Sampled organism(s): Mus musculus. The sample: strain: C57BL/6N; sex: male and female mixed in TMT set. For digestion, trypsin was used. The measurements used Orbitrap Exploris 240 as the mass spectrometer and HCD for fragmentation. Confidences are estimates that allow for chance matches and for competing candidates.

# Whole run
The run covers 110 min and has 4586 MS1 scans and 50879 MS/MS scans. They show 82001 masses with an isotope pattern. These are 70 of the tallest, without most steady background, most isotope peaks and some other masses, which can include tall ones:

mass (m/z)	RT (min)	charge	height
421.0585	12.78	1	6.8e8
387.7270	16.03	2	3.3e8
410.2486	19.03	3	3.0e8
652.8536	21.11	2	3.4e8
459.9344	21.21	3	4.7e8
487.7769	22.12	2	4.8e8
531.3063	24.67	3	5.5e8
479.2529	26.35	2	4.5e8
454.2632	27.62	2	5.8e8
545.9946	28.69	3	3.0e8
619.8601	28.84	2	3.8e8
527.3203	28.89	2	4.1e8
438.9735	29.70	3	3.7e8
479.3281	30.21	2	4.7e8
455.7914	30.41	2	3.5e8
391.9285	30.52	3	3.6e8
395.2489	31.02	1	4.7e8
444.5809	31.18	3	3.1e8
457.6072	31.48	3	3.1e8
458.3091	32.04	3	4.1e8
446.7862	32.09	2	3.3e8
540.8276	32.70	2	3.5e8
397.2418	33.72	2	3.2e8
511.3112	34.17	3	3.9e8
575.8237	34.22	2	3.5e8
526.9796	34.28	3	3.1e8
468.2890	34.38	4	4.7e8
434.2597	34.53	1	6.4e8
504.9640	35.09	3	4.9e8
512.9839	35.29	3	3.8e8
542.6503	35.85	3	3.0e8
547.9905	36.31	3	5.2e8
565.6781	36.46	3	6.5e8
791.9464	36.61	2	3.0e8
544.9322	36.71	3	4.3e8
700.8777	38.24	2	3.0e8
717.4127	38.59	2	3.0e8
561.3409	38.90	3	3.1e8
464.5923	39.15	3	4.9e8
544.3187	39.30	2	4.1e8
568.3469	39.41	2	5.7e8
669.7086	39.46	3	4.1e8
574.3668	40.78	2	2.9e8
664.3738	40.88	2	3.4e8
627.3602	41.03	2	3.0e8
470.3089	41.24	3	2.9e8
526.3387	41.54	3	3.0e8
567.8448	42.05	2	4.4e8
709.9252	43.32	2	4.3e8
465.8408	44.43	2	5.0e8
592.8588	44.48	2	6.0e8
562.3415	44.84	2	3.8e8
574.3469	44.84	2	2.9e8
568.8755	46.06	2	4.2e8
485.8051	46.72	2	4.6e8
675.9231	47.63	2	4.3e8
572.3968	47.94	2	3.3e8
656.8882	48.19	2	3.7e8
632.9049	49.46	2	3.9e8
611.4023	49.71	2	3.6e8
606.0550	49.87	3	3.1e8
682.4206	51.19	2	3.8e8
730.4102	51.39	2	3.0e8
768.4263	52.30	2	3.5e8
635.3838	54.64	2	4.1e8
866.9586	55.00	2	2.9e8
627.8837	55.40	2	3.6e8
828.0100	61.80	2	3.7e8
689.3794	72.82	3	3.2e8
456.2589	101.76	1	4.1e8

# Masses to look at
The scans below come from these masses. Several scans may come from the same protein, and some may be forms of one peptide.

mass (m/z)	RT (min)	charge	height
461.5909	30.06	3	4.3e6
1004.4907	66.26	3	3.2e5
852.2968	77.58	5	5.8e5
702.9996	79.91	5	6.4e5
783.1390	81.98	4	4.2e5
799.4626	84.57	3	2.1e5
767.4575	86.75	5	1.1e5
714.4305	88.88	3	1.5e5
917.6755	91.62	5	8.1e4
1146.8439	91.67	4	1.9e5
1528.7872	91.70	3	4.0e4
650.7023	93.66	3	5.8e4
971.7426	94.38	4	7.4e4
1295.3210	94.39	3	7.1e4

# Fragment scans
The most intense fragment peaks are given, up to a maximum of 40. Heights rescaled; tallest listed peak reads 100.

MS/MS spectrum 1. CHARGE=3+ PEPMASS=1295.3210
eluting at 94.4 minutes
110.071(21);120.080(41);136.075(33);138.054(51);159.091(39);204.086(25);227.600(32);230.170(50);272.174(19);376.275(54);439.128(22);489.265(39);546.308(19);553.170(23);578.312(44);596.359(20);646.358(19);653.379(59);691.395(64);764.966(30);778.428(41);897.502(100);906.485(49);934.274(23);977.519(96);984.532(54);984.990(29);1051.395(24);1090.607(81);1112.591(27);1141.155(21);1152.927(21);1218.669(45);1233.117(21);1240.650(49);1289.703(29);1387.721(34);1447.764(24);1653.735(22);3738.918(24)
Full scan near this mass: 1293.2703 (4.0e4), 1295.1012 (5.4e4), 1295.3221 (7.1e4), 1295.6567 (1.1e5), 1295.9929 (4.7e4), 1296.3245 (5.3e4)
Interpretation: (+229.16)-ANYLSQALQAGTVWINC(+57.02)YDVFGAQSPFGGYK(+229.16)
Estimated confidence: very high, 99%
Matched peaks:
- y1, 376.275
- y3, 596.359
- y4, 653.379
- y6, 897.502
- y7, 984.532
- y8, 1112.591
- y10, 1240.650
- y11, 1387.721
- b3, 578.312
- b4, 691.395
- b5, 778.428
- b6, 906.485
- b7, 977.519
- b8, 1090.607
- b9, 1218.669
- b10, 1289.703
- b12, 1447.764
- internal C(+57.02)YD, 439.128
- internal NC(+57.02)YD, 553.170
- imm. F, 120.080
- imm. Y, 136.075
- imm. W, 159.091
- whole tag, 230.170

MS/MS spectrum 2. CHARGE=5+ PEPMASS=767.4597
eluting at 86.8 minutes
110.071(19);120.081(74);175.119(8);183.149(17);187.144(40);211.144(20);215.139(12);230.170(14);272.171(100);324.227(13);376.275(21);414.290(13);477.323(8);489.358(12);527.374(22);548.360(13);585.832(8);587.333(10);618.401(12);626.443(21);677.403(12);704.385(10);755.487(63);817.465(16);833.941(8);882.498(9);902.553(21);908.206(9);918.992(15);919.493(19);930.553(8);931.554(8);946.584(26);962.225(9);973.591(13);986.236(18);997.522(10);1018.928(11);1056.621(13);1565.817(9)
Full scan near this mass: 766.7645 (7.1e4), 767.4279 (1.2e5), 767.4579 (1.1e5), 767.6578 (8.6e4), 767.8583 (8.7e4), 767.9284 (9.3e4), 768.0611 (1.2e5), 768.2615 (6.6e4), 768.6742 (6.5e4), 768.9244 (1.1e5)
Interpretation: TLAGLPLLVAYK(+229.16)DDEIPVLK(+229.16)DELIHELK(+229.16)
Estimated confidence: high, 90%
Matched peaks:
- y1, 376.275
- y2, 489.358
- y3, 618.401
- y12++, 946.584
- y18+++, 962.225
- y20+++, 1018.928
- y21+++, 1056.621
- b2, 215.139
- a2, 187.144
- internal LPL, 324.227
- imm. H, 110.071
- whole tag, 230.170

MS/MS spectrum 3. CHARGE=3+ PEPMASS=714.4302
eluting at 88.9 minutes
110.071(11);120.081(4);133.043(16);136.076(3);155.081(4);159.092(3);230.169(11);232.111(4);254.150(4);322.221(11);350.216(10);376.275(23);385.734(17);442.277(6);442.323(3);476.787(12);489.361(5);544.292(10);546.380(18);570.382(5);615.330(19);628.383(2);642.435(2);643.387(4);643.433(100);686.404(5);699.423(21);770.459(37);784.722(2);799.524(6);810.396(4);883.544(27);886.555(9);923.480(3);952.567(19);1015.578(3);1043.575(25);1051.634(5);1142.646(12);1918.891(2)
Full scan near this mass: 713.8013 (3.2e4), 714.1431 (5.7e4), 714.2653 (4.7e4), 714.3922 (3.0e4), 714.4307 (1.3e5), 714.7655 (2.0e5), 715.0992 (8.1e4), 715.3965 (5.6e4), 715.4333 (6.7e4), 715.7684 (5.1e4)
Interpretation: (+229.16)-VLQEALC(+57.02)VISGVPGLK(+229.16)
Estimated confidence: very high, 99%
Matched peaks:
- y1, 376.275
- y2, 489.361
- y3, 546.380
- y4, 643.433
- y4++, 322.221
- y6, 799.524
- y7, 886.555
- b2, 442.323
- b3, 570.382
- b4, 699.423
- b5, 770.459
- b6, 883.544
- b7, 1043.575
- b8, 1142.646
- a7, 1015.578
- internal PG, 155.081
- internal GVP, 254.150
- imm. C(cam), 133.043
- whole tag, 230.169

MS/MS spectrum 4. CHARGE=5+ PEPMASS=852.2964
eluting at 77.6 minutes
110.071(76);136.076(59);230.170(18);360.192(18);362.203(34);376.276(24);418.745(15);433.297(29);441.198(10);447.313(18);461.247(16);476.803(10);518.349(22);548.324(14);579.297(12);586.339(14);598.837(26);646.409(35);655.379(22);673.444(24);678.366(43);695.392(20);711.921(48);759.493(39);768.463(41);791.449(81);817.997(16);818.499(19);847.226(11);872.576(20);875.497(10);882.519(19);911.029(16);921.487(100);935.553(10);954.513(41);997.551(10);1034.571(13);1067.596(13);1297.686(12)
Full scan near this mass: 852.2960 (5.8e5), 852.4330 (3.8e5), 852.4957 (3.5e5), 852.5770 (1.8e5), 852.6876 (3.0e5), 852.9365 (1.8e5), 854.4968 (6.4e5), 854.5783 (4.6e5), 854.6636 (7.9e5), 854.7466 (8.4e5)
Interpretation: (+229.16)-K(+229.16)LHDEDLLLVEGMSVPK(+229.16)DEAVGALHLIQAAK(+229.16) via the M+1 peak
Estimated confidence: high, 90%
Matched peaks:
- y1, 376.276
- y2, 447.313
- y3, 518.349
- y4, 646.409
- y5, 759.493
- y6, 872.576
- b4++, 476.803
- b6++, 598.837
- b7++, 655.379
- b8++, 711.921
- b9++, 768.463
- b10++, 817.997
- b11++, 882.519
- b12++, 911.029
- imm. H, 110.071
- whole tag, 230.170
- b10++ iso1, 818.499

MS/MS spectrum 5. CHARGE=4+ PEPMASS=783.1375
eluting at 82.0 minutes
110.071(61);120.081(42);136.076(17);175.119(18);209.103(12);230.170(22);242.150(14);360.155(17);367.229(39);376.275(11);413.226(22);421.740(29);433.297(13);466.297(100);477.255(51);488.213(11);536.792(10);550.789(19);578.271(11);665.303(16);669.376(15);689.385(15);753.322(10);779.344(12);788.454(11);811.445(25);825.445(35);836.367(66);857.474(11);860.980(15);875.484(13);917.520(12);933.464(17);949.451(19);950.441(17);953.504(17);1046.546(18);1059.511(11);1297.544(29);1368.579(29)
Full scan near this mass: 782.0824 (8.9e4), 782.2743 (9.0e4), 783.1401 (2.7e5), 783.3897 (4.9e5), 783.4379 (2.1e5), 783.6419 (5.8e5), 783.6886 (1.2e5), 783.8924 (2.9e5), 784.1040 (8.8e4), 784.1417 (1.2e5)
Interpretation: (+229.16)-HVPFDQFIQLVAHAGC(+57.02)MIGNSSC(+57.02)GVR
Estimated confidence: very high, 99%
Matched peaks:
- y1, 175.119
- y5, 578.271
- y6, 665.303
- y7, 779.344
- y8, 836.367
- y9, 949.451
- y12, 1297.544
- y13, 1368.579
- y14++, 753.322
- b1, 367.229
- b2, 466.297
- b5, 825.445
- b5++, 413.226
- b6, 953.504
- b6++, 477.255
- b7++, 550.789
- y18-NH3++, 950.441
- internal AH, 209.103
- internal IQ, 242.150
- internal PFD, 360.155
- internal PFDQ, 488.213
- imm. H, 110.071
- imm. F, 120.081
- whole tag, 230.170

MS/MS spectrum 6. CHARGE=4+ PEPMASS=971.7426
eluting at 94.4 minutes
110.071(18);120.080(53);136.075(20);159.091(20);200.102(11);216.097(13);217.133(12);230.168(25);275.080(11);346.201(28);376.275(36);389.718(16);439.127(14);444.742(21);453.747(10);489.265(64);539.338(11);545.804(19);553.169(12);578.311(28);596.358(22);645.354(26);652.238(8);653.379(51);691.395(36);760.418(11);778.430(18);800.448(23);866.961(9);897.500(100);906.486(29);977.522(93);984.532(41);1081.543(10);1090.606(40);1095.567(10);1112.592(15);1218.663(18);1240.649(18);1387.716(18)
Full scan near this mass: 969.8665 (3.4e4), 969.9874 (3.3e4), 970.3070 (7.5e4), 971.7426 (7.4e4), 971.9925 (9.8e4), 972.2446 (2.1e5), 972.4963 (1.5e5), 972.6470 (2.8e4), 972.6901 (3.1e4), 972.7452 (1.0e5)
The same neutral mass as scan 1, at another charge and at about the same time. Shared peaks include that scan's y1, y3, y4, y6, y7, y8, y10 and y11.
Interpretation: (+229.16)-ANYLSQALQAGTVWINC(+57.02)YDVFGAQSPFGGYK(+229.16)
Estimated confidence: very high, 99%
Matched peaks:
- y1, 376.275
- y2, 539.338
- y3, 596.358
- y4, 653.379
- y5, 800.448
- y6, 897.500
- y7, 984.532
- y8, 1112.592
- y10, 1240.649
- y11, 1387.716
- b3, 578.311
- b4, 691.395
- b5, 778.430
- b6, 906.486
- b7, 977.522
- b8, 1090.606
- b9, 1218.663
- y8-NH3, 1095.567
- b5-H2O, 760.418
- internal QA, 200.102
- internal SQ, 216.097
- internal NC(+57.02), 275.080
- internal C(+57.02)YD, 439.127
- internal NC(+57.02)YD, 553.169
- imm. F, 120.080
- imm. Y, 136.075
- imm. W, 159.091
- whole tag, 230.168

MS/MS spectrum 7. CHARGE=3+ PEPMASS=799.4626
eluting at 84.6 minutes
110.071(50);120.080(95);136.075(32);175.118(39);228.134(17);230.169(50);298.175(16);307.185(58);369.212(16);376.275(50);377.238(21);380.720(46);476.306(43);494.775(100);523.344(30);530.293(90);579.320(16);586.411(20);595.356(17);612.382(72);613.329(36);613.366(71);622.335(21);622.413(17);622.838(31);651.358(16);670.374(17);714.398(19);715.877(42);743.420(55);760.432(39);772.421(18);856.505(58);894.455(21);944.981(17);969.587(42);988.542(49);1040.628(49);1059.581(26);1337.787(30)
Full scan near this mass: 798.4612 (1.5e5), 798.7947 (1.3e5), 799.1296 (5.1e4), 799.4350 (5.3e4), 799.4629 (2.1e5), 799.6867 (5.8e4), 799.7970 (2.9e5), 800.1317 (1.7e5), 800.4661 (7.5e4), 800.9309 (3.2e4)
Interpretation: (+229.16)-FVHFIDAPSLALIMPIVQR
Estimated confidence: very high, 99%
Matched peaks:
- y1, 175.118
- y5, 612.382
- y6, 743.420
- y7, 856.505
- y8, 969.587
- y9, 1040.628
- y12, 1337.787
- b1, 377.238
- b2, 476.306
- b3, 613.366
- b3++, 307.185
- b4, 760.432
- b4++, 380.720
- b6, 988.542
- b6++, 494.775
- b7, 1059.581
- b7++, 530.293
- b9++, 622.335
- b11++, 714.398
- b3-H2O, 595.356
- b9-H2O++, 613.329
- internal VQ, 228.134
- internal PSL, 298.175
- internal APSL, 369.212
- imm. H, 110.071
- imm. F, 120.080
- whole tag, 230.169
- b9++ iso1, 622.838

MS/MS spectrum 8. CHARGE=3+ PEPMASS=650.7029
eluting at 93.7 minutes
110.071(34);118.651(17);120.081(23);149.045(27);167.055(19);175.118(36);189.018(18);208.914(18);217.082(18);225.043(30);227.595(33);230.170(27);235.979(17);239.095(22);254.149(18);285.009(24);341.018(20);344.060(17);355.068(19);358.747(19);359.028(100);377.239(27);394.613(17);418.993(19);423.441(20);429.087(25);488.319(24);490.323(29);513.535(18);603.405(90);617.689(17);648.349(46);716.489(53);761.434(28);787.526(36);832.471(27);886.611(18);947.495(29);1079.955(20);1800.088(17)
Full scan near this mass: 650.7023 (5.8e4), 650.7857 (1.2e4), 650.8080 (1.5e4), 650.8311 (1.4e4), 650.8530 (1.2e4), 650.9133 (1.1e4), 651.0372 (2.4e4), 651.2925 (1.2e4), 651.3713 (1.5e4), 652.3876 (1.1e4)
Interpretation: (+229.16)-FLLLASEDALC(+57.02)TVLR
Estimated confidence: very high, 99%
Matched peaks:
- y1, 175.118
- y4, 488.319
- y5, 648.349
- y6, 761.434
- y7, 832.471
- y8, 947.495
- b1, 377.239
- b2, 490.323
- b3, 603.405
- b4, 716.489
- b5, 787.526
- internal SE, 217.082
- imm. F, 120.081
- whole tag, 230.170

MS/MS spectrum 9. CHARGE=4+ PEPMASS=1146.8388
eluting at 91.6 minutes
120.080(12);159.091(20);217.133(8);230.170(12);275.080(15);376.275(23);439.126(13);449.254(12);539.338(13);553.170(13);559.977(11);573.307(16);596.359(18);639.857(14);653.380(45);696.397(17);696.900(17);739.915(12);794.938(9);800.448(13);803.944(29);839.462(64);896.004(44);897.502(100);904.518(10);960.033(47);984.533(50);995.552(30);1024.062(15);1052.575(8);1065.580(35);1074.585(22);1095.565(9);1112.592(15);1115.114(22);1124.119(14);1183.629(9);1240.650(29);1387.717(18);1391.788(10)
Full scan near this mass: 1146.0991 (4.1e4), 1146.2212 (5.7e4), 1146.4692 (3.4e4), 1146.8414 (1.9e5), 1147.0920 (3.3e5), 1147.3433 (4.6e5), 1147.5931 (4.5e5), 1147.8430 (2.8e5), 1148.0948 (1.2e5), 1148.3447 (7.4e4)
Against scan 6, this peptide measures about 700.38 Da heavier. Shared peaks include scan 6's y3, y4, y5, y6, y7, y8, y10 and y11. Shifted by that mass: that scan's b4 to 1391.788 (b8 here).
Interpretation: (+229.16)-DLDK(+229.16)ANYLSQALQAGTVWINC(+57.02)YDVFGAQSPFGGYK(+229.16)
Estimated confidence: very high, 99%
Matched peaks:
- y1, 376.275
- y2, 539.338
- y3, 596.359
- y4, 653.380
- y5, 800.448
- y6, 897.502
- y6++, 449.254
- y7, 984.533
- y8, 1112.592
- y9, 1183.629
- y10, 1240.650
- y11, 1387.717
- b3, 573.307
- b7++, 639.857
- b8, 1391.788
- b8++, 696.397
- b9++, 739.915
- b10++, 803.944
- b11++, 839.462
- b12++, 896.004
- b13++, 960.033
- b14++, 995.552
- b15++, 1024.062
- b16++, 1074.585
- b17++, 1124.119
- y8-NH3, 1095.565
- b10-H2O++, 794.938
- b16-H2O++, 1065.580
- b17-H2O++, 1115.114
- internal NC(+57.02), 275.080
- internal C(+57.02)YD, 439.126
- internal NC(+57.02)YD, 553.170
- imm. F, 120.080
- imm. W, 159.091
- whole tag, 230.170
- b8++ iso1, 696.900

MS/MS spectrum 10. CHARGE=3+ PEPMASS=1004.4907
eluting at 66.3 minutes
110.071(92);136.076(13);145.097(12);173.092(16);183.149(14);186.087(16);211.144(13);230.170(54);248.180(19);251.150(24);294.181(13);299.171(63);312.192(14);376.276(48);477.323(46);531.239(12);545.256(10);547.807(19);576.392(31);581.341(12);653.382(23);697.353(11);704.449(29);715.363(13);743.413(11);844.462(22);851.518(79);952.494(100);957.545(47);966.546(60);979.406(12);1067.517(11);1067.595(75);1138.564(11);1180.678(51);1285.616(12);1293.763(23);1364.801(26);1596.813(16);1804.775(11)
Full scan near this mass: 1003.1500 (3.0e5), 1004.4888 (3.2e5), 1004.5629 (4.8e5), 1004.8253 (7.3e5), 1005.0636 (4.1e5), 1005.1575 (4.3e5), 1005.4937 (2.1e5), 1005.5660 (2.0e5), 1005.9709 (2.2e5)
Interpretation: (+229.16)-TPLSDTLHLPVWVDNDGNC(+57.02)AAMAER
Estimated confidence: high, 90%
Matched peaks:
- y9, 979.406
- y16, 1804.775
- b5, 743.413
- b6, 844.462
- b7, 957.545
- b8++, 547.807
- imm. H, 110.071
- whole tag, 230.170

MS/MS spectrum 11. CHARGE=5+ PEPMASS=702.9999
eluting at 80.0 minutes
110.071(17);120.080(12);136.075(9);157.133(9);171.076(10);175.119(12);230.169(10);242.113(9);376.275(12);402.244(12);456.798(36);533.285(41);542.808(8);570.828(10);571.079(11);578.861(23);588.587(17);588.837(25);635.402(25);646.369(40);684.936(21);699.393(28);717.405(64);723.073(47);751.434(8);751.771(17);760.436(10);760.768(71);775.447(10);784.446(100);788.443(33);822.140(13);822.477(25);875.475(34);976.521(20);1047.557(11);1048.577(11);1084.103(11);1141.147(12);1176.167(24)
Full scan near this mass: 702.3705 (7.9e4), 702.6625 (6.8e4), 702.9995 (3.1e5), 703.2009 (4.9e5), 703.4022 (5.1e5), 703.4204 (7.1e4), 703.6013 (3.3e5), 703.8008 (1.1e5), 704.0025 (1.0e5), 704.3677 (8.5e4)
Interpretation: (+229.16)-LK(+229.16)PDIMIVHGDRFDALALATSAALMNIR
Estimated confidence: very high, 99%
Matched peaks:
- y1, 175.119
- y3, 402.244
- y4, 533.285
- y5, 646.369
- y6, 717.405
- y7, 788.443
- y8, 875.475
- y9, 976.521
- y10, 1047.557
- b4++, 456.798
- b6++, 578.861
- b7++, 635.402
- b8++, 684.936
- b14+++, 699.393
- b15++, 1084.103
- b15+++, 723.073
- b16+++, 760.768
- b17++, 1176.167
- b17+++, 784.446
- b18+++, 822.140
- imm. H, 110.071
- imm. F, 120.080
- whole tag, 230.169
- b18+++ iso1, 822.477

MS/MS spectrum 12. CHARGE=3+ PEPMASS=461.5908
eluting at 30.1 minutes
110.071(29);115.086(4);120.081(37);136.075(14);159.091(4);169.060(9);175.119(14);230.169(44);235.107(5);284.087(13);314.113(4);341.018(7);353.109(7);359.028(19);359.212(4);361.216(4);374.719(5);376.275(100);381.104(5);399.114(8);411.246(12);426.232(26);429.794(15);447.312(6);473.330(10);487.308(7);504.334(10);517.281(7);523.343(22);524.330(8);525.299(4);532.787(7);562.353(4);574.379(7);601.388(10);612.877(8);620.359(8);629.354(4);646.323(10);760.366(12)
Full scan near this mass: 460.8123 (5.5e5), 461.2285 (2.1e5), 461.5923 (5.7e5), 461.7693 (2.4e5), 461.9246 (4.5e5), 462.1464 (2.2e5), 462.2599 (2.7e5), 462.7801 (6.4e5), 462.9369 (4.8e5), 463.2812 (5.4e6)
Interpretation: (+229.16)-ETGENVLHVR
Estimated confidence: very high, 99%
Matched peaks:
- y1, 175.119
- y3, 411.246
- y4, 524.330
- b1, 359.212
- b3, 517.281
- b4, 646.323
- b5, 760.366
- imm. H, 110.071
- whole tag, 230.169

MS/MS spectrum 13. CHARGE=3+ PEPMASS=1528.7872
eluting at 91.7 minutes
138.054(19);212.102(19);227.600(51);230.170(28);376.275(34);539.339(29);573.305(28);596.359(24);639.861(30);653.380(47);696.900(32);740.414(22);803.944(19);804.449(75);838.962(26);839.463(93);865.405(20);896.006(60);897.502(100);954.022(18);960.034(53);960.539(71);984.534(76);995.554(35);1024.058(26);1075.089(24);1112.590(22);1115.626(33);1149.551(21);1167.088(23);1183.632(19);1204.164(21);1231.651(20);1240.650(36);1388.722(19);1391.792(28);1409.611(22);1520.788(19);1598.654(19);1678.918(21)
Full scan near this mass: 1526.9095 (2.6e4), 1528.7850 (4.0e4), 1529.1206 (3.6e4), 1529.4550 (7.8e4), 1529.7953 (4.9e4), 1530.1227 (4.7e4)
Same neutral mass as scan 9, in a different charge state and at about the same time. Recurring here: scan 9's y2, y3, y4, y6, y7, y8, y9 and y10.
Interpretation: (+229.16)-DLDK(+229.16)ANYLSQALQAGTVWINC(+57.02)YDVFGAQSPFGGYK(+229.16)
Estimated confidence: very high, 99%
Matched peaks:
- y1, 376.275
- y2, 539.339
- y3, 596.359
- y4, 653.380
- y6, 897.502
- y7, 984.534
- y8, 1112.590
- y9, 1183.632
- y10, 1240.650
- b3, 573.305
- b7++, 639.861
- b8, 1391.792
- b10++, 803.944
- b11++, 839.463
- b12++, 896.006
- b13++, 960.034
- b14++, 995.554
- b15++, 1024.058
- whole tag, 230.170
- b13++ iso1, 960.539

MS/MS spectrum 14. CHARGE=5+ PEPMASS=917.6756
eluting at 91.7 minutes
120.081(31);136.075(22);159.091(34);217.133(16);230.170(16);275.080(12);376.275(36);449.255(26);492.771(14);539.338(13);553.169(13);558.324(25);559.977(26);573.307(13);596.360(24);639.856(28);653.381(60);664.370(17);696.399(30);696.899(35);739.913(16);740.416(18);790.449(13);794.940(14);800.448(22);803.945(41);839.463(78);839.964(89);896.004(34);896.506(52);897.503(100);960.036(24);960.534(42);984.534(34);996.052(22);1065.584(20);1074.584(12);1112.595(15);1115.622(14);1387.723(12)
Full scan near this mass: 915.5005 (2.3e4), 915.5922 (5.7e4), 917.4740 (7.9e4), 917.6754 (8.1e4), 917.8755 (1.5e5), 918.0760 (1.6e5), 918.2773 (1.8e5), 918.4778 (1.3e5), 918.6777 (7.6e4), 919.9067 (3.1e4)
Same neutral mass as scan 13, at another charge and at about the same time. Shared peaks include that scan's b13++, y1, y2, y3, y4, y6, y7 and y8.
Interpretation: (+229.16)-DLDK(+229.16)ANYLSQALQAGTVWINC(+57.02)YDVFGAQSPFGGYK(+229.16)
Estimated confidence: very high, 99%
Matched peaks:
- y1, 376.275
- y2, 539.338
- y3, 596.360
- y4, 653.381
- y5, 800.448
- y6, 897.503
- y6++, 449.255
- y7, 984.534
- y7++, 492.771
- y8, 1112.595
- y11, 1387.723
- b3, 573.307
- b6++, 558.324
- b7++, 639.856
- b8++, 696.399
- b9++, 739.913
- b10++, 803.945
- b11++, 839.463
- b12++, 896.004
- b13++, 960.036
- b16++, 1074.584
- b10-H2O++, 794.940
- b16-H2O++, 1065.584
- internal NC(+57.02), 275.080
- internal NC(+57.02)YD, 553.169
- imm. F, 120.081
- imm. Y, 136.075
- imm. W, 159.091
- whole tag, 230.170
- b8++ iso1, 696.899
- b9++ iso1, 740.416
- b11++ iso1, 839.964
- b12++ iso1, 896.506
- b13++ iso1, 960.534

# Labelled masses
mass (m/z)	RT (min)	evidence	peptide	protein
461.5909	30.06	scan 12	(+229.16)-ETGENVLHVR	Gne
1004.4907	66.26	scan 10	(+229.16)-TPLSDTLHLPVWVDNDGNC(+57.02)AAMAER	Gne
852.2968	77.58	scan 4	(+229.16)-K(+229.16)LHDEDLLLVEGMSVPK(+229.16)DEAVGALHLIQAAK(+229.16) via the M+1 peak	Gne
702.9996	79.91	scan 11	(+229.16)-LK(+229.16)PDIMIVHGDRFDALALATSAALMNIR	Gne
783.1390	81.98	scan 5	(+229.16)-HVPFDQFIQLVAHAGC(+57.02)MIGNSSC(+57.02)GVR	Gne
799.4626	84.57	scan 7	(+229.16)-FVHFIDAPSLALIMPIVQR	Gcn1
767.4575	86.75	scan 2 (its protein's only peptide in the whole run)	TLAGLPLLVAYK(+229.16)DDEIPVLK(+229.16)DELIHELK(+229.16)	Eif5b (rests on one peptide)
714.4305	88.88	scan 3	(+229.16)-VLQEALC(+57.02)VISGVPGLK(+229.16)	Gcn1
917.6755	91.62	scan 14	(+229.16)-DLDK(+229.16)ANYLSQALQAGTVWINC(+57.02)YDVFGAQSPFGGYK(+229.16)	Aldh2
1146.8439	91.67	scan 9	(+229.16)-DLDK(+229.16)ANYLSQALQAGTVWINC(+57.02)YDVFGAQSPFGGYK(+229.16)	Aldh2
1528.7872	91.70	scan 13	(+229.16)-DLDK(+229.16)ANYLSQALQAGTVWINC(+57.02)YDVFGAQSPFGGYK(+229.16)	Aldh2
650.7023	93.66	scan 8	(+229.16)-FLLLASEDALC(+57.02)TVLR	Gcn1
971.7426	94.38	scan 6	(+229.16)-ANYLSQALQAGTVWINC(+57.02)YDVFGAQSPFGGYK(+229.16)	Aldh2
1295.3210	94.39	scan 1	(+229.16)-ANYLSQALQAGTVWINC(+57.02)YDVFGAQSPFGGYK(+229.16)	Aldh2

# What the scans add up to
- Scans 1, 6, 9, 13 and 14: 2 peptides of Aldehyde dehydrogenase, mitochondrial (Aldh2, P47738). These scans cover residues 454-488 of its 519 residues.
- Scans 3, 7 and 8: 3 peptides of Stalled ribosome sensor GCN1 (Gcn1, E9PVA8). These scans cover residues 530-544, 642-657 and 1604-1622 of its 2671 residues.
- Scans 4, 5, 10, 11 and 12: 5 peptides of Bifunctional UDP-N-acetylglucosamine 2-epimerase/N-acetylmannosamine kinase (Gne, Q91WG8). These scans cover residues 102-129, 281-306, 326-335, 502-526 and 602-632 of its 722 residues.